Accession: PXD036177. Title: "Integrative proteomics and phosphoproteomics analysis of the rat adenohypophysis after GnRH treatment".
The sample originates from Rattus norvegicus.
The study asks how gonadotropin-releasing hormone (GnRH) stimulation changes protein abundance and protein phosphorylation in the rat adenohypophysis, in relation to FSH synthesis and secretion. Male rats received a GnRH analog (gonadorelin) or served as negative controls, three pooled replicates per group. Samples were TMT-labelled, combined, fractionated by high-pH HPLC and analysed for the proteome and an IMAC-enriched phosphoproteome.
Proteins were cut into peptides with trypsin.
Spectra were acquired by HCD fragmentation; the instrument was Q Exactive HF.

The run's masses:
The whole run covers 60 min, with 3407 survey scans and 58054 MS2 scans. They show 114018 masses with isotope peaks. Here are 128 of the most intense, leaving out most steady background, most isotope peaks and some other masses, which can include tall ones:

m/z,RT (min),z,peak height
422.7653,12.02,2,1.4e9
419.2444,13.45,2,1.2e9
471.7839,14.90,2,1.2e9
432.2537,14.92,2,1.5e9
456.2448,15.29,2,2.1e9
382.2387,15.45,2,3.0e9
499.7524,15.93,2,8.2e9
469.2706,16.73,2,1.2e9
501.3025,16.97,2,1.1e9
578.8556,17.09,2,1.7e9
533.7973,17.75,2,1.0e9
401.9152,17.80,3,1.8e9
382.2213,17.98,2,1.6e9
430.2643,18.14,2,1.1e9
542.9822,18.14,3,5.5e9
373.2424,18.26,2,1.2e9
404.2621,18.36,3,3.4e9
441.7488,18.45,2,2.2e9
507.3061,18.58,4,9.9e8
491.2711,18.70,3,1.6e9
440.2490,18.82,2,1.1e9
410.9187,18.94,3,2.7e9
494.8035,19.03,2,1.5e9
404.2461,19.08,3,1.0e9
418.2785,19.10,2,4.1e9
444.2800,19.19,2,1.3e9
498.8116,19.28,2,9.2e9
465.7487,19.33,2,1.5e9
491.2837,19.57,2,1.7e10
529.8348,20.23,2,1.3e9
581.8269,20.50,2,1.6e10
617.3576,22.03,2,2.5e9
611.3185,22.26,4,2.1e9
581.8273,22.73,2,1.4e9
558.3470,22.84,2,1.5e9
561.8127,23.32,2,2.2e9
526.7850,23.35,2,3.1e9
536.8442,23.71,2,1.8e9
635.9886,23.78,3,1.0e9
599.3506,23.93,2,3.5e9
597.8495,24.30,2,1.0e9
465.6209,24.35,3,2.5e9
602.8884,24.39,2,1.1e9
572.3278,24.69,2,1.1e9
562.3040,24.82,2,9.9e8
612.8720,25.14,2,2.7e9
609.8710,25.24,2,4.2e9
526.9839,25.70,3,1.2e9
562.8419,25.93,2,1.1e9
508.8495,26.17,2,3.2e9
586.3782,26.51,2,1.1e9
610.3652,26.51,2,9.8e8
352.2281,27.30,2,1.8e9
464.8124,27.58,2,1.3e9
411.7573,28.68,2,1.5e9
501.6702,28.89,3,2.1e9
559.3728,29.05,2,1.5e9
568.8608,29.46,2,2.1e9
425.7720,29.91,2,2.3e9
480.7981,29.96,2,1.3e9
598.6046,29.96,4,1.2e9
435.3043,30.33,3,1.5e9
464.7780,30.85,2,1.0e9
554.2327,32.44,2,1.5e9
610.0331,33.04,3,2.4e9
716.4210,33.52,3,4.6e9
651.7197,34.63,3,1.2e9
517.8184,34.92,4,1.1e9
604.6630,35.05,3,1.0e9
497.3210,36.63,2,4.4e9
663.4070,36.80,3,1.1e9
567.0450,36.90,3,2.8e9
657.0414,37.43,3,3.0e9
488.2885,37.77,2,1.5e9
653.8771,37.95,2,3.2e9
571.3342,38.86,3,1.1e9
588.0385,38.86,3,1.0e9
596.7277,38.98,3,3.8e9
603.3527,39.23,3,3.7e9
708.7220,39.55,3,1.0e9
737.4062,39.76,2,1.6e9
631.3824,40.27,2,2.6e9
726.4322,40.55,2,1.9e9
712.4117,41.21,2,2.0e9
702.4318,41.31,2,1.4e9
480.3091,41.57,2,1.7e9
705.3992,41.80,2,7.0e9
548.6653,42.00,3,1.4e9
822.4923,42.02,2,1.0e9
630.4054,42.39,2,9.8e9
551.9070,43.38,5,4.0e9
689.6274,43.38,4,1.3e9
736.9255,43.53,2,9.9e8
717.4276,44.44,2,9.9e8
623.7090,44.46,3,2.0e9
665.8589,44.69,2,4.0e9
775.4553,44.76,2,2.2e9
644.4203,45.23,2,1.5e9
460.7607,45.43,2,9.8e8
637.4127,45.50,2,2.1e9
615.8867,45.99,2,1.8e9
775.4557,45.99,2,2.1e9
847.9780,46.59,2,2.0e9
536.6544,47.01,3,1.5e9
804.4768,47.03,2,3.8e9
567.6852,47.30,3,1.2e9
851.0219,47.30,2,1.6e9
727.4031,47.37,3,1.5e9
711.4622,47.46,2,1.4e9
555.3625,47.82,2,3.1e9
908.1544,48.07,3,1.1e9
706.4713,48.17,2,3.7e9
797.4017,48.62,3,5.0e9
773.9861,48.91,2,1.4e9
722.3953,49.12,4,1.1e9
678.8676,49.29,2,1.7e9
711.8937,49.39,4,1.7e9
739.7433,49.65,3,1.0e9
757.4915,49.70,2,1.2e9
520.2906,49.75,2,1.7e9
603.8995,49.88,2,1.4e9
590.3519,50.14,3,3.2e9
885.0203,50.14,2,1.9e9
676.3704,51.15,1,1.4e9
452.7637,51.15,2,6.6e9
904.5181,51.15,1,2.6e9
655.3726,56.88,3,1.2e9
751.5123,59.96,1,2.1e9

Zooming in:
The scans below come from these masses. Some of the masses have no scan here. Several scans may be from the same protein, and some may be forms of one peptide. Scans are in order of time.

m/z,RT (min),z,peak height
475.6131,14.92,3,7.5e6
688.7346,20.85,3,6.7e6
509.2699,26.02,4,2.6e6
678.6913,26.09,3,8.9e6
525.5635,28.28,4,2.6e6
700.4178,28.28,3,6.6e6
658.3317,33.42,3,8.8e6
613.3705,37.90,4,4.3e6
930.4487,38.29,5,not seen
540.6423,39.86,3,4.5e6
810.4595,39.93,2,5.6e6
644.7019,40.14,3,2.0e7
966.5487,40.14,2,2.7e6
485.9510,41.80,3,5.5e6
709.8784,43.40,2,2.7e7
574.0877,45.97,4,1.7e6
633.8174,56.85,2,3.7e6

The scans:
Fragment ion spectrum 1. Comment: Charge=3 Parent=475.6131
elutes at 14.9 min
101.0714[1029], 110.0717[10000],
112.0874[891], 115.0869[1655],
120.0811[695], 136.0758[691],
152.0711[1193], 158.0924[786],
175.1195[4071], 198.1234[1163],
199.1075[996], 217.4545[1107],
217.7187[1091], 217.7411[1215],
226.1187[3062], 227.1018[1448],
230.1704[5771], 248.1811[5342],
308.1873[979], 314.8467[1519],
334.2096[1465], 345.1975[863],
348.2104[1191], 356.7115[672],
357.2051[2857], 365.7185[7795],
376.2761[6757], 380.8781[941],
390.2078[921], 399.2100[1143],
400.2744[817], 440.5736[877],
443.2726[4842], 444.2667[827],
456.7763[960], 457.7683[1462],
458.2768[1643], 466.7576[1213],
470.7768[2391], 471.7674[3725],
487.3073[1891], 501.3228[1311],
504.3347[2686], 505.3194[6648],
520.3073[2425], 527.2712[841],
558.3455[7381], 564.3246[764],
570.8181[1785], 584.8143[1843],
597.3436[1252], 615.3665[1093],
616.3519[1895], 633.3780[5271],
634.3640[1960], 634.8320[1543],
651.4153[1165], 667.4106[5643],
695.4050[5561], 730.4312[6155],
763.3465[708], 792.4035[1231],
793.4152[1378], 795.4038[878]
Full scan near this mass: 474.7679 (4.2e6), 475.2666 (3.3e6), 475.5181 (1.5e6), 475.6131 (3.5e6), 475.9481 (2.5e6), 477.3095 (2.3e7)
Proposed peptide: (+229.16)-GLTGHPQEK(+229.16)
Match confidence: very strong
From: Ring finger protein 25 (Rnf25, A0ABK0LA20)
Fragment matches:
  110.0717 Imm-H
  365.7185 y4++
  558.3455 b4
  376.2761 y1
  505.3194 y2
  730.4312 y4
  230.1704 tag ion
  667.4106 a5
  695.4050 b5
  633.3780 y3
  226.1187 internal PQ
  357.2051 y4-NH3++
  616.3519 y3-NH3
  487.3073 y2-H2O
  501.3228 b3
  198.1234 internal PQ-CO
  615.3665 y3-H2O
  101.0714 Imm-Q
  308.1873 y3-H2O++
  400.2744 b2
  356.7115 y4-H2O++

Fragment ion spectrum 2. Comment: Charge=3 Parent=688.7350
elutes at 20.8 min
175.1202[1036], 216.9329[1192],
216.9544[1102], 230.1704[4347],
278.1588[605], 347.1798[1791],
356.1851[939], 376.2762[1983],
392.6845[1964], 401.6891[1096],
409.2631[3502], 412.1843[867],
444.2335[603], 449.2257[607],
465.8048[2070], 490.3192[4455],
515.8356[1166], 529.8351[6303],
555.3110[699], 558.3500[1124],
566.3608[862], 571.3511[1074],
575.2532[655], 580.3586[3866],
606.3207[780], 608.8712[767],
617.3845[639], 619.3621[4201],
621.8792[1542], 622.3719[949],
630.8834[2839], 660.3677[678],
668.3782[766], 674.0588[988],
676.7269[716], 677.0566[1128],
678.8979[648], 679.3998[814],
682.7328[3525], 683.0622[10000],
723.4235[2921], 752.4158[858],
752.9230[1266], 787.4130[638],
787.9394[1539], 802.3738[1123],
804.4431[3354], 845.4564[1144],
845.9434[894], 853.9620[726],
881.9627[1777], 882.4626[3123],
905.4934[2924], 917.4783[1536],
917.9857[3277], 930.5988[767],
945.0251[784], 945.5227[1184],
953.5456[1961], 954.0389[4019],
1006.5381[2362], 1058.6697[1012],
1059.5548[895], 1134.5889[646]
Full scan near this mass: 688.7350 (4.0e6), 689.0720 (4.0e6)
Proposed peptide: (+229.16)-K(+229.16)TELQTTNAENK(+229.16)
Match confidence: very strong
From: Solute carrier family 4 member 1 adaptor protein (Slc4a1ap, A0A8I6A1K0)
Fragment matches:
  683.0622 prec-NH3+++
  529.8351 b5++
  490.3192 y2
  230.1704 tag ion
  619.3621 y3
  580.3586 b6++
  682.7328 prec-H2O+++
  409.2631 b3++
  804.4431 y5
  905.4934 y6
  723.4235 b9++
  630.8834 b7++
  1006.5381 y7
  465.8048 b4++
  376.2762 y1
  621.8792 b7-H2O++
  787.9394 b10++
  571.3511 b6-H2O++
  1058.6697 b5
  622.3719 b7-NH3++
  679.3998 b8-H2O++ isotope
  930.5988 b4
  678.8979 b8-H2O++
  1134.5889 y8
  787.4130 y5-NH3

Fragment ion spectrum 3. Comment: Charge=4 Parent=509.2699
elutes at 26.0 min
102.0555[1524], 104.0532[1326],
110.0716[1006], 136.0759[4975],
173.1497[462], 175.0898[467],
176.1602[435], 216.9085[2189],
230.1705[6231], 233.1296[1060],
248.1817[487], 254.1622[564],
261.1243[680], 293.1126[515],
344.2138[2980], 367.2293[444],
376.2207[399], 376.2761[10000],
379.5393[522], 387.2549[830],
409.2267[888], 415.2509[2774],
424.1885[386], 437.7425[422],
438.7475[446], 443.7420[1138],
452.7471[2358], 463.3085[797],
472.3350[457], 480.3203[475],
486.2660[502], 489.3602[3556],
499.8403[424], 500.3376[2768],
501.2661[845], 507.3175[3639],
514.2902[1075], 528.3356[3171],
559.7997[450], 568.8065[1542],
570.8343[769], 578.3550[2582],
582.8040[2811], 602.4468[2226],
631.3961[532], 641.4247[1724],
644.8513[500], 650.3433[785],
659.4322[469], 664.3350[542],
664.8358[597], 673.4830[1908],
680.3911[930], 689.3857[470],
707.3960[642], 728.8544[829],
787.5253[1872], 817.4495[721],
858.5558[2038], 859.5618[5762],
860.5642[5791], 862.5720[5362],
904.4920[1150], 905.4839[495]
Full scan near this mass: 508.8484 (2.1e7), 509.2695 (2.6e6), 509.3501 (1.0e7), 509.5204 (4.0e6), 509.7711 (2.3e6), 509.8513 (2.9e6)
Proposed peptide: (+229.16)-HLAEHSPYYEAMK(+229.16)
Match confidence: very strong
From: Heat shock protein 75 kDa, mitochondrial (Trap1, Q5XHZ0)
Fragment matches:
  376.2761 y1
  230.1705 tag ion
  136.0759 Imm-Y
  507.3175 y2
  582.8040 b8++
  578.3550 y3
  452.7471 b6++
  102.0555 Imm-E
  104.0532 Imm-M
  904.4920 b6
  443.7420 b6-H2O++
  110.0716 Imm-H
  680.3911 b4
  409.2267 b5++
  501.2661 b7++
  728.8544 b10++
  817.4495 b5
  707.3960 y4
  664.8358 b9++ isotope
  254.1622 y2++
  664.3350 b9++
  480.3203 b2
  689.3857 y4-H2O
  367.2293 b1
  424.1885 internal PYY

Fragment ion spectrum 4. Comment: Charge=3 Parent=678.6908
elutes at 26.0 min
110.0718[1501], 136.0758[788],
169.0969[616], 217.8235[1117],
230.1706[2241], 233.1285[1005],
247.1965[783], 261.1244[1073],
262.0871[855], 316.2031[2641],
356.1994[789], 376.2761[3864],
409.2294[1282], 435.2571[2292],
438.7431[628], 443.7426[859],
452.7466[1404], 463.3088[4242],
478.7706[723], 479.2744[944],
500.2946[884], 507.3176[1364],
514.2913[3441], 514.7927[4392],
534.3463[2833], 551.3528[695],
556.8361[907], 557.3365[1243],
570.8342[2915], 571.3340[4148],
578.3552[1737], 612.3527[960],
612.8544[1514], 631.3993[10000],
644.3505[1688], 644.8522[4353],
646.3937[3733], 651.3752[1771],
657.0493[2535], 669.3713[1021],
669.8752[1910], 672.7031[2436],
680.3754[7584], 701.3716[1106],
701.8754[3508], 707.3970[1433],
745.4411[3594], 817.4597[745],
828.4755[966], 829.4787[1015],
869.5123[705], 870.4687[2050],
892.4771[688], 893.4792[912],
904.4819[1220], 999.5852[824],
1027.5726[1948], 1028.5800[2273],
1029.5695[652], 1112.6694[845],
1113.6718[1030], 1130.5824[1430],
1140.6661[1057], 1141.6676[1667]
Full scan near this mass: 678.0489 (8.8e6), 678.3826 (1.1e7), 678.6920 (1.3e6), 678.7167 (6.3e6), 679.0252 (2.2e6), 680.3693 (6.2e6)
The same neutral mass as scan 3, in a different charge state and at about the same time. The peaks in common include that scan's b5, b5++, b6, b6++, y1, y2, y3 and y4.
Proposed peptide: (+229.16)-HLAEHSPYYEAMK(+229.16)
Match confidence: very strong
From: Heat shock protein 75 kDa, mitochondrial (Trap1, Q5XHZ0)
Fragment matches:
  376.2761 y1
  230.1706 tag ion
  870.4687 y5
  578.3552 y3
  110.0718 Imm-H
  707.3970 y4
  1130.5824 y7
  452.7466 b6++
  507.3176 y2
  409.2294 b5++
  904.4819 b6
  443.7426 b6-H2O++
  136.0758 Imm-Y
  817.4597 b5
  551.3528 b3
Probable second peptide in the scan: (+229.16)-RPISADSAIM(+15.99)NPASK(+229.16) (3+), giving y2 463.3088, y3 534.3463, y4 631.3993, y5 745.4411, b6 869.5123, y6 892.4771, b8 1027.5726, b9 1140.6661

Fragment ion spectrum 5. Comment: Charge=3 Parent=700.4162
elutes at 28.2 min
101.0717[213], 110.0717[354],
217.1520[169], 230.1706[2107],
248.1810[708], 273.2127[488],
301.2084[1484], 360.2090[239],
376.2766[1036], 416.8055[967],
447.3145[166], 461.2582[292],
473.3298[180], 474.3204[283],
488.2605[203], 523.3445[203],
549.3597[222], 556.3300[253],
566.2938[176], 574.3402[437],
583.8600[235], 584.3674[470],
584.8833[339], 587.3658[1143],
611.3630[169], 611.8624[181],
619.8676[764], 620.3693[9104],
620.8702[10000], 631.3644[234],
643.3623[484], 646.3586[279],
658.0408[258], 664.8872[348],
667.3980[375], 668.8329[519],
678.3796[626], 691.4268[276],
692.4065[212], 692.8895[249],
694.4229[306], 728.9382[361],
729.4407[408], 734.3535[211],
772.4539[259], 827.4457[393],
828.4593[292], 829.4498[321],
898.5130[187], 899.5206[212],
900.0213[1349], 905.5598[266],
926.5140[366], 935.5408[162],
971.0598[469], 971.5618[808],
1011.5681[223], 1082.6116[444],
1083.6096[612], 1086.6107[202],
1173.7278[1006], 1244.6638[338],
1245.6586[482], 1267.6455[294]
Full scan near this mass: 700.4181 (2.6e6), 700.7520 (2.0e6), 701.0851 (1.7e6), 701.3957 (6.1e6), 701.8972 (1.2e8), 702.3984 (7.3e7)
Proposed peptide: (+229.16)-APASSPSVPEDVK(+229.16)K(+229.16)
Match confidence: very strong
From: Solute carrier family 4 member 1 adaptor protein (Slc4a1ap, A0A8I6A1K0)
Fragment matches:
  230.1706 tag ion
  301.2084 b1
  900.0213 y13++
  587.3658 y6++
  376.2766 y1
  1173.7278 y6
  416.8055 y3++
  273.2127 a1
  643.3623 b5
  729.4407 y9++ isotope
  827.4457 b7
  926.5140 b8
  728.9382 y9++
  1267.6455 b11
  474.3204 y4++
  772.4539 y10++
  556.3300 b4

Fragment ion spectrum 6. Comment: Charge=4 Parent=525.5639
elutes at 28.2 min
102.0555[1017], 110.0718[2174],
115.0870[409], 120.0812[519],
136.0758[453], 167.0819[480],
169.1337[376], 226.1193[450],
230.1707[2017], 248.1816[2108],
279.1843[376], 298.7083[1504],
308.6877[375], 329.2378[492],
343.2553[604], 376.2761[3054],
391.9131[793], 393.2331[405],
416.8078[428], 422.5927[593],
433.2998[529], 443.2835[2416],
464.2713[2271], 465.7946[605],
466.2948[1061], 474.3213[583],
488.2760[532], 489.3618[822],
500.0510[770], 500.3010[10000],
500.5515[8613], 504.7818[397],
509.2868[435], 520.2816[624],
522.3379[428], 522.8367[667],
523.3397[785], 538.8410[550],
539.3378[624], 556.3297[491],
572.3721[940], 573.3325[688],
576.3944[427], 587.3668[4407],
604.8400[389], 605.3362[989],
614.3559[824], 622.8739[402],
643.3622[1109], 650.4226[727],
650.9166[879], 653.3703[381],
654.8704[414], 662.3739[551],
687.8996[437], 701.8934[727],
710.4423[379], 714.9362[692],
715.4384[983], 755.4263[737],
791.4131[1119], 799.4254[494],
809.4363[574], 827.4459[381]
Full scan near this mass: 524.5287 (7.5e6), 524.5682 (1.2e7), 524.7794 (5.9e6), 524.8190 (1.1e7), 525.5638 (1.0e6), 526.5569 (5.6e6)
The same neutral mass as scan 5, at another charge and at about the same time. The peaks in common include scan 5's b4, b5, b7, y1, y3++, y4++ and y6++.
Proposed peptide: (+229.16)-APASSPSVPEDVK(+229.16)K(+229.16)
Match confidence: very strong
From: Solute carrier family 4 member 1 adaptor protein (Slc4a1ap, A0A8I6A1K0)
Fragment matches:
  587.3668 y6++
  376.2761 y1
  230.1707 tag ion
  643.3622 b5
  102.0555 Imm-E
  391.9131 y6+++
  539.3378 y5++ isotope
  474.3213 y4++
  809.4363 b7-H2O
  538.8410 y5++
  556.3297 b4
  416.8078 y3++
  827.4459 b7

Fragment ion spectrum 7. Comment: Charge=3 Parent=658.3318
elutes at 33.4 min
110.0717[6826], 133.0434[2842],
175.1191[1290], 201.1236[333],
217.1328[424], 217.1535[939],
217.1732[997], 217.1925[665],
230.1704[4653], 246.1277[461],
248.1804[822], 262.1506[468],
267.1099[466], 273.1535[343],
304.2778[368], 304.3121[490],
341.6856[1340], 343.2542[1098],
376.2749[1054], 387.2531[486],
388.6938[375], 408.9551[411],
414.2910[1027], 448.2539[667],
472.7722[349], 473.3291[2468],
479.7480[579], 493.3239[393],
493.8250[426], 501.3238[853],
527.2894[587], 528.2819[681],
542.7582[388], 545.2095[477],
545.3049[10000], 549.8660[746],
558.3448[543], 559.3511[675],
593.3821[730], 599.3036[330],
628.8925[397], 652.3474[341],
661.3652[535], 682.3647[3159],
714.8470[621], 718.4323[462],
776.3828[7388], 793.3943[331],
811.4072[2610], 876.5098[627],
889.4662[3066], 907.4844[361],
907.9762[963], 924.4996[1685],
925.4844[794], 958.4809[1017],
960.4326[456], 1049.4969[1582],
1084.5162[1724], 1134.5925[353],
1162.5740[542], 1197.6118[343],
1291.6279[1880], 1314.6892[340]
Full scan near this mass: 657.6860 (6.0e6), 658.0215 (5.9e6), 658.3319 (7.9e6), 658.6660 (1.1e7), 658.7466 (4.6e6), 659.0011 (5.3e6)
Proposed peptide: (+229.16)-LASC(+57.02)DIC(+57.02)LEHPSVSR
Match confidence: very strong
From: Solute carrier family 4 member 1 adaptor protein (Slc4a1ap, A0A8I6A1K0)
Fragment matches:
  545.3049 y5
  776.3828 b5
  110.0717 Imm-H
  230.1704 tag ion
  682.3647 y6
  889.4662 b6
  133.0434 Imm-C(cam)
  811.4072 y7
  473.3291 a3
  1291.6279 b9
  1084.5162 y9
  924.4996 y8
  1049.4969 b7
  341.6856 y6++
  175.1191 y1
  343.2542 b1
  414.2910 b2
  501.3238 b3
  528.2819 y5-NH3
  448.2539 y4
  714.8470 b10++
  527.2894 y5-H2O
  1162.5740 b8
  661.3652 b4
  262.1506 y2
  267.1099 internal EH
  542.7582 y9++
  1134.5925 a8
  273.1535 y5++
  1197.6118 y10
  793.3943 y7-H2O
  599.3036 y10++

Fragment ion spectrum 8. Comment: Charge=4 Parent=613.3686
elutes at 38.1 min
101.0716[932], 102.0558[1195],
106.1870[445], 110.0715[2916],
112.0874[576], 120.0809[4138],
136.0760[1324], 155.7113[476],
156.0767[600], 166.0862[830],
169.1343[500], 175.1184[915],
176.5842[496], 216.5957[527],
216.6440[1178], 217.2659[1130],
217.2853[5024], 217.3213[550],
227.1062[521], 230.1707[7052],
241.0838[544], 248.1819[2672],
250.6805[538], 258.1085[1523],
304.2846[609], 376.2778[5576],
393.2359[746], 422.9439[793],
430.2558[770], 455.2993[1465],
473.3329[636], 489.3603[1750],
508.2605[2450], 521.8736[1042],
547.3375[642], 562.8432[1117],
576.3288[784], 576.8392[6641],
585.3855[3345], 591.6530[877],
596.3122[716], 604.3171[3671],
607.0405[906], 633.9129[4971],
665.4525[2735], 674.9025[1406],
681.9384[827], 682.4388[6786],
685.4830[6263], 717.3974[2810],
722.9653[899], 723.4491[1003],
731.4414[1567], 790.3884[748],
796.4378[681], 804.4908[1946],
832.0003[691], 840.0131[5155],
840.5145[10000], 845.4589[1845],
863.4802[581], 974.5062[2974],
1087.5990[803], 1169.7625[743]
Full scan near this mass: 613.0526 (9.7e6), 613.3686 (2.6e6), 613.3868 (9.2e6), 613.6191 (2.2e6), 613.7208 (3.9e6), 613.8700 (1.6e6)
Proposed peptide: (+229.16)-GTSEIQELPPPEK(+229.16)PLK(+229.16)
Match confidence: very strong
From: Ring finger protein 25 (Rnf25, A0ABK0LA20)
Fragment matches:
  230.1707 tag ion
  682.4388 y8++
  376.2778 y1
  633.9129 y7++
  604.3171 b4
  585.3855 y6++
  974.5062 b7
  717.3974 b5
  845.4589 b6
  489.3603 y2
  455.2993 y8+++
  102.0558 Imm-E
  101.0716 Imm-Q
  1087.5990 b8
  422.9439 y7+++
  1169.7625 y6

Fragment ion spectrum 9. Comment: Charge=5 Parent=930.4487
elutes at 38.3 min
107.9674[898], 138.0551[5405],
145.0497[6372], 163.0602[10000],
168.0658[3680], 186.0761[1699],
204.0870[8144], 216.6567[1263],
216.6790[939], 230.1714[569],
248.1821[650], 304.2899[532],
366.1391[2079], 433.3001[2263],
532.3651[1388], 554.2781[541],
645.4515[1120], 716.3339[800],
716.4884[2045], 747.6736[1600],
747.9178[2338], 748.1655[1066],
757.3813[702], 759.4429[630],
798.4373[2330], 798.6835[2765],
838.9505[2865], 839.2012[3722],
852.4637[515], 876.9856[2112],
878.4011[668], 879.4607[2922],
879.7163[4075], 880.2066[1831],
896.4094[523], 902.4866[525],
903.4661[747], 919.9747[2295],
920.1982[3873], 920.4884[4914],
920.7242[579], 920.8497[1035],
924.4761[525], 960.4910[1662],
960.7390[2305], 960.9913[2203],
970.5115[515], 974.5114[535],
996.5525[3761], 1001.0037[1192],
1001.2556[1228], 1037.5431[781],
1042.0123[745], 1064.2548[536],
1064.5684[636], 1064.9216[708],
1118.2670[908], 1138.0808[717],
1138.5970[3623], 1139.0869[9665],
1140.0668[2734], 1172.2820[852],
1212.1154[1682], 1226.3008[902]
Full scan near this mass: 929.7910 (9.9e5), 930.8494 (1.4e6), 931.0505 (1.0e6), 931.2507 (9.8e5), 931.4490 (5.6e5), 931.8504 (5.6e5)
Proposed peptide: unidentified

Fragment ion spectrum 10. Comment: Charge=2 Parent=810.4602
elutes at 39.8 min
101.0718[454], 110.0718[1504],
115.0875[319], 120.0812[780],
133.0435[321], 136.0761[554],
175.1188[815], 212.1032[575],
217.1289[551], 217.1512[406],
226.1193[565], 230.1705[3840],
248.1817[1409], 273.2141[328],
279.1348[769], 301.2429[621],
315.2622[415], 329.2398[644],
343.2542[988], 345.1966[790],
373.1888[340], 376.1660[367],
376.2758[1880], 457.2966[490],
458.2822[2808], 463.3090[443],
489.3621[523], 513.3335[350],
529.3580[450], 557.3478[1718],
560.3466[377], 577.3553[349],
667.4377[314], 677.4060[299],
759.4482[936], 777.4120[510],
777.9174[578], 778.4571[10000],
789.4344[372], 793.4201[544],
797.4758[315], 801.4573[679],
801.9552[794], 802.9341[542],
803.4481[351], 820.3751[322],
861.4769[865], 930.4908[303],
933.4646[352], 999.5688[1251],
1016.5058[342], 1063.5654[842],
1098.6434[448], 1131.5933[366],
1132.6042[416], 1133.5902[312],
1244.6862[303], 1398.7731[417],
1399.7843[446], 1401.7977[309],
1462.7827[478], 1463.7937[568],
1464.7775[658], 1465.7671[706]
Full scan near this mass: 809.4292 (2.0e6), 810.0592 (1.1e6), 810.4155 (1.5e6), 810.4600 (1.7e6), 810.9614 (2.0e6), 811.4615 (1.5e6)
Proposed peptide: (+229.16)-LDVPM(+15.99)ELNSK(+229.16)
Match confidence: very strong
From: Basal cell adhesion molecule (Bcam, Q9ESS6)
Fragment matches:
  778.4571 prec-CH4SO++
  230.1705 tag ion
  458.2822 b2
  376.2758 y1
  557.3478 b3
  999.5688 y7-CH4SO
  343.2542 b1
  1063.5654 y7
  801.9552 prec-H2O++ isotope
  801.4573 prec-H2O++
  529.3580 a3
  1098.6434 y8-CH4SO
  463.3090 y2
  315.2622 a1
  577.3553 y3
  930.4908 b6

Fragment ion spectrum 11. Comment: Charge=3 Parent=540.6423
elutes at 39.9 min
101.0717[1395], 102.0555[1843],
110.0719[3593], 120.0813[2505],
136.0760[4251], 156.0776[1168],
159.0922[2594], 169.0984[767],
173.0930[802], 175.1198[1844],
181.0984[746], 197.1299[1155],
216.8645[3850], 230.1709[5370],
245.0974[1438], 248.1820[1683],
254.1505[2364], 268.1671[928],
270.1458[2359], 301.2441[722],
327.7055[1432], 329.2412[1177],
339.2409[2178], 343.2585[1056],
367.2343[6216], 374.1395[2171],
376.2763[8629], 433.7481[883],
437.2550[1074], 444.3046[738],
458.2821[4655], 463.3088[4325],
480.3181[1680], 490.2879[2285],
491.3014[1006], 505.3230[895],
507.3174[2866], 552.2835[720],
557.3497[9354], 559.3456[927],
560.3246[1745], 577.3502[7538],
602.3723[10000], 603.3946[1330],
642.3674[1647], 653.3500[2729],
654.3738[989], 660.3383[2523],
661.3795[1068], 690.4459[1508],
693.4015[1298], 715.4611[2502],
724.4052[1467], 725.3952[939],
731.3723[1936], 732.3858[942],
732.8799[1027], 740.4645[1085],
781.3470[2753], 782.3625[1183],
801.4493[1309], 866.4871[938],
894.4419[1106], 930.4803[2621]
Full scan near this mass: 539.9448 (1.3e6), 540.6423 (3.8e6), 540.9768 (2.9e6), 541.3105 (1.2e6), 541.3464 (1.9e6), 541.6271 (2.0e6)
The same neutral mass as scan 10, in a different charge state and at about the same time. The peaks in common include scan 10's b1, b2, b3, b6, y1, y2 and y3.
Proposed peptide: (+229.16)-LDVPM(+15.99)ELNSK(+229.16)
Match confidence: very strong
From: Basal cell adhesion molecule (Bcam, Q9ESS6)
Fragment matches:
  557.3497 b3
  376.2763 y1
  577.3502 y3
  230.1709 tag ion
  458.2821 b2
  463.3088 y2
  930.4803 b6
  374.1395 internal PM(+15.99)E
  102.0555 Imm-E
  560.3246 y3-NH3
  690.4459 y4
  801.4493 b5
  343.2585 b1
  866.4871 b6-CH4SO
  559.3456 y3-H2O

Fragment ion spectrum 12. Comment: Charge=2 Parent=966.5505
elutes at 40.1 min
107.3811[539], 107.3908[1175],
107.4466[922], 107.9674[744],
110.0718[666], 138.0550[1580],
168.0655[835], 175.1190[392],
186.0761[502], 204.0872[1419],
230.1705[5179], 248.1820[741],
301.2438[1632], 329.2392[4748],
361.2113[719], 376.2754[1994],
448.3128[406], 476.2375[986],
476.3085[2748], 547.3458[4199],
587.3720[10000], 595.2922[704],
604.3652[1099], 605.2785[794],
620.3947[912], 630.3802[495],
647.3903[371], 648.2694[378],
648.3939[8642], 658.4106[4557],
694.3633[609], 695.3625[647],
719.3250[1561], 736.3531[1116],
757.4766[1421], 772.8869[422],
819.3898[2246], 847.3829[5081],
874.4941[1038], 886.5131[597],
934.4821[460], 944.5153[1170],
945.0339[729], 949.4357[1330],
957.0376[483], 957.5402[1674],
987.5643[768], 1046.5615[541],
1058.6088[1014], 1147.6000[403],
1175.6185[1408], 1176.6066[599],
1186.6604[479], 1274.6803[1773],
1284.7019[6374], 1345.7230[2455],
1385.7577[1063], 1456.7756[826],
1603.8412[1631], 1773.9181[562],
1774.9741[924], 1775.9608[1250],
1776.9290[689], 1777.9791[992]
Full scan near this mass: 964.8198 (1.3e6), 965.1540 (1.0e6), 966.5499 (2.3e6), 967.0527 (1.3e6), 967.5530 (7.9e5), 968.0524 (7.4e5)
Proposed peptide: (+229.16)-VFATPEATEVAPNK(+229.16)
Match confidence: very strong
From: Basal cell adhesion molecule (Bcam, Q9ESS6)
Fragment matches:
  587.3720 y3
  648.3939 b4
  1284.7019 y10
  230.1705 tag ion
  329.2392 b1
  658.4106 y4
  547.3458 b3
  476.3085 b2
  1345.7230 b11
  376.2754 y1
  1274.6803 b10
  957.5402 prec-H2O++
  301.2438 a1
  1603.8412 y13
  757.4766 y5
  1175.6185 b9
  1385.7577 y11
  874.4941 b6
  1058.6088 y8
  620.3947 a4
  1456.7756 y12
  987.5643 y7
  886.5131 y6
  1046.5615 b8
  630.3802 b4-H2O
  448.3128 a2

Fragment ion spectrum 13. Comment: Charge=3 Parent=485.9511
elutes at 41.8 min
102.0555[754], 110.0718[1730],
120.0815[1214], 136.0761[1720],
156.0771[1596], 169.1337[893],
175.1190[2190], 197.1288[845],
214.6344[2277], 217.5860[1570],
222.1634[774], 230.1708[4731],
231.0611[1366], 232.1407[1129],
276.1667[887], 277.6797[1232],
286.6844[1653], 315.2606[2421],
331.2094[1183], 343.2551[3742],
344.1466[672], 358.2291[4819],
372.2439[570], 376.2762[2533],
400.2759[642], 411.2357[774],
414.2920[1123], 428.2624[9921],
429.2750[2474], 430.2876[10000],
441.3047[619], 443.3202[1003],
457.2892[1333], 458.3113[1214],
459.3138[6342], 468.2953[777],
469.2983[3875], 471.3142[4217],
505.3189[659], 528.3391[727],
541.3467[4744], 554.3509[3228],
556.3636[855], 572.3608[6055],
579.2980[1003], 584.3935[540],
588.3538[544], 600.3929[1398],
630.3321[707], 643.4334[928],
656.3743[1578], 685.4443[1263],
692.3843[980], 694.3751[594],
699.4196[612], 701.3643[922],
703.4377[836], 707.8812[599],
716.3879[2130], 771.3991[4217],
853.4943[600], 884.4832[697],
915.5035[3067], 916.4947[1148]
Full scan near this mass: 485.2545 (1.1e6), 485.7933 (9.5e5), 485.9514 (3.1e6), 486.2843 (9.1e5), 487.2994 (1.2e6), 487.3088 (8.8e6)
Proposed peptide: none found

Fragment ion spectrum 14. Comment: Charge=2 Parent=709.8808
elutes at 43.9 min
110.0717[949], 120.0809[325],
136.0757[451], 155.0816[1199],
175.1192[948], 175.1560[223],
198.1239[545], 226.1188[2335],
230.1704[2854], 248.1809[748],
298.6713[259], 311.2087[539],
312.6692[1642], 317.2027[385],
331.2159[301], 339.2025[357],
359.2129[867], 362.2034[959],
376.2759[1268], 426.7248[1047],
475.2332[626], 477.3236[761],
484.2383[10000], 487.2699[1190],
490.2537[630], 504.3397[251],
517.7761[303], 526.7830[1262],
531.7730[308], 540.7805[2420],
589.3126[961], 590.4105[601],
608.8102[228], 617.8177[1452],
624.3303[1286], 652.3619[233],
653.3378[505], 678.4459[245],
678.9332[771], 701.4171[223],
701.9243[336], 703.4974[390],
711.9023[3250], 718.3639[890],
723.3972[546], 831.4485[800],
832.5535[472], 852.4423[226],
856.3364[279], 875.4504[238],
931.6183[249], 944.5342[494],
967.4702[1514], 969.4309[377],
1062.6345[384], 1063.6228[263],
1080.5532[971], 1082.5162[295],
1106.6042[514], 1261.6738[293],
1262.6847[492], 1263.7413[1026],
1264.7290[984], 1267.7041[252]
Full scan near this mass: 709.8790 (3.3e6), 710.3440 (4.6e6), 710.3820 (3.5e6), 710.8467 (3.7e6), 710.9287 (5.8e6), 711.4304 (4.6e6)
Proposed peptide: no peptide assigned

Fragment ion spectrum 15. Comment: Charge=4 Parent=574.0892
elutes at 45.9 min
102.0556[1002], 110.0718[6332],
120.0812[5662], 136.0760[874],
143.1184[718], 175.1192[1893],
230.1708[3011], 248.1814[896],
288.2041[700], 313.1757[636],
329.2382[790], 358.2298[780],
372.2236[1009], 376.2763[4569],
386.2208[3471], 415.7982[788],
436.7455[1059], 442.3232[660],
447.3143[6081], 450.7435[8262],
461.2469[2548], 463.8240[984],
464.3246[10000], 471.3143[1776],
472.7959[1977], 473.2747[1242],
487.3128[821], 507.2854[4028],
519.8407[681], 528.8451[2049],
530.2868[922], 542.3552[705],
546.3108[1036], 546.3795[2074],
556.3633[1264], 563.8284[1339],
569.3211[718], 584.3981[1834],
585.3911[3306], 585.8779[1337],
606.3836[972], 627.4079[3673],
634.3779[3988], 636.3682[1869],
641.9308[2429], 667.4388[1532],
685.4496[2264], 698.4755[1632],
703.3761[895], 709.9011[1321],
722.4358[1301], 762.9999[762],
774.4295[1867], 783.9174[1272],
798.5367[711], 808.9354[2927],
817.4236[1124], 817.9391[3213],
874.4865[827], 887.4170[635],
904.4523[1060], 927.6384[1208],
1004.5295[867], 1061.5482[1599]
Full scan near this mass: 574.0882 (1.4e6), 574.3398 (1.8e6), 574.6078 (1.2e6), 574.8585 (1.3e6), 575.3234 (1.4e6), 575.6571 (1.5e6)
Proposed peptide: (+229.16)-IDEK(+229.16)PETFESLVAK(+229.16)
Match confidence: very strong
From: Solute carrier family 4 member 1 adaptor protein (Slc4a1ap, A0A8I6A1K0)
Fragment matches:
  447.3143 y2
  120.0812 Imm-F
  376.2763 y1
  817.9391 b10++
  230.1708 tag ion
  808.9354 b10-H2O++
  546.3795 y3
  472.7959 b4++
  636.3682 b7++
  774.4295 b9++
  709.9011 b8++
  102.0556 Imm-E
  874.4865 b11++
  569.3211 b3-H2O

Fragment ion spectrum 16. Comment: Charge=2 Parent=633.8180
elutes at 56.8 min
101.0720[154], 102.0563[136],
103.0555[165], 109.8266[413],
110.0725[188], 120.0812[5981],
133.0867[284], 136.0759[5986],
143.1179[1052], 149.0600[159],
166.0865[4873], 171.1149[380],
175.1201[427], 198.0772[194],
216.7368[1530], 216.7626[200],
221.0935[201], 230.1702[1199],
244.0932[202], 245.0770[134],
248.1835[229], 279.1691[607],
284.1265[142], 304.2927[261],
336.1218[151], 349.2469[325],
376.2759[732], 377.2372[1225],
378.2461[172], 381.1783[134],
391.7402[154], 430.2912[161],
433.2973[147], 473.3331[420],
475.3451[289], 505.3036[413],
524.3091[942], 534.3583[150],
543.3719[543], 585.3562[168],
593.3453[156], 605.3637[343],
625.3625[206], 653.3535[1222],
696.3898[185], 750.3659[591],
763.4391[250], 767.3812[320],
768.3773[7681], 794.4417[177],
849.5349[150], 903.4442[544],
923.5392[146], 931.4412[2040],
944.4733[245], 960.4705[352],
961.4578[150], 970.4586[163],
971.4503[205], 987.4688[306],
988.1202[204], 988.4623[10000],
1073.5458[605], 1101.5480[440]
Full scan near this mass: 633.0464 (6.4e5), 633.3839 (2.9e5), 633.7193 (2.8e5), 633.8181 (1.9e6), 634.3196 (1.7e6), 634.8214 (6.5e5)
Proposed peptide: (+229.16)-FFEDYGLF
Match confidence: very strong
From: Heat shock protein 75 kDa, mitochondrial (Trap1, Q5XHZ0)
Fragment matches:
  988.4623 b6
  768.3773 b4
  136.0759 Imm-Y
  120.0812 Imm-F
  166.0865 y1
  931.4412 b5
  377.2372 b1
  653.3535 b3
  230.1702 tag ion
  143.1179 internal GL-CO
  524.3091 b2
  279.1691 y2
  1073.5458 a7
  750.3659 b4-H2O
  903.4442 a5
  1101.5480 b7
  171.1149 internal GL
  960.4705 a6
  349.2469 a1
  221.0935 internal YG
  970.4586 b6-H2O
  336.1218 internal DYG
  102.0563 Imm-E
  245.0770 internal ED

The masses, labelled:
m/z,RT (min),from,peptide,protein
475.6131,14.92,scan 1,(+229.16)-GLTGHPQEK(+229.16),Rnf25
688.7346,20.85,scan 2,(+229.16)-K(+229.16)TELQTTNAENK(+229.16),Slc4a1ap
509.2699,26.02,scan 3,(+229.16)-HLAEHSPYYEAMK(+229.16),Trap1
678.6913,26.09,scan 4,(+229.16)-HLAEHSPYYEAMK(+229.16),Trap1
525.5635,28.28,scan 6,(+229.16)-APASSPSVPEDVK(+229.16)K(+229.16),Slc4a1ap
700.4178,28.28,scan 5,(+229.16)-APASSPSVPEDVK(+229.16)K(+229.16),Slc4a1ap
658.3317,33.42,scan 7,(+229.16)-LASC(+57.02)DIC(+57.02)LEHPSVSR,Slc4a1ap
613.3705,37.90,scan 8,(+229.16)-GTSEIQELPPPEK(+229.16)PLK(+229.16),Rnf25
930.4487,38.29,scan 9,unassigned,-
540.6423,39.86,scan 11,(+229.16)-LDVPM(+15.99)ELNSK(+229.16),Bcam
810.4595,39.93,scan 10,(+229.16)-LDVPM(+15.99)ELNSK(+229.16),Bcam
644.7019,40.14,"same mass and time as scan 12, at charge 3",(+229.16)-VFATPEATEVAPNK(+229.16),Bcam
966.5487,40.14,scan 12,(+229.16)-VFATPEATEVAPNK(+229.16),Bcam
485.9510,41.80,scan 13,unassigned,-
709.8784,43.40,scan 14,unassigned,-
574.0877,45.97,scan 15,(+229.16)-IDEK(+229.16)PETFESLVAK(+229.16),Slc4a1ap
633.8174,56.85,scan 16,(+229.16)-FFEDYGLF,Trap1

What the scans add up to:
- Scans 1 and 8: 2 peptides of Ring finger protein 25 (Rnf25, A0ABK0LA20). These scans cover residues 361-376 and 389-397 of its 455 residues.
- Scans 2, 5, 6, 7 and 15: 4 peptides of Solute carrier family 4 member 1 adaptor protein (Slc4a1ap, A0A8I6A1K0). These scans cover residues 35-48, 140-154, 438-451 and 534-545 of its 738 residues.
- Scans 3, 4 and 16: 2 peptides of Heat shock protein 75 kDa, mitochondrial (Trap1, Q5XHZ0). These scans cover residues 442-449 and 508-520 of its 706 residues.
- Scans 10, 11 and 12: 2 peptides of Basal cell adhesion molecule (Bcam, Q9ESS6). These scans cover residues 137-150 and 186-195 of its 624 residues.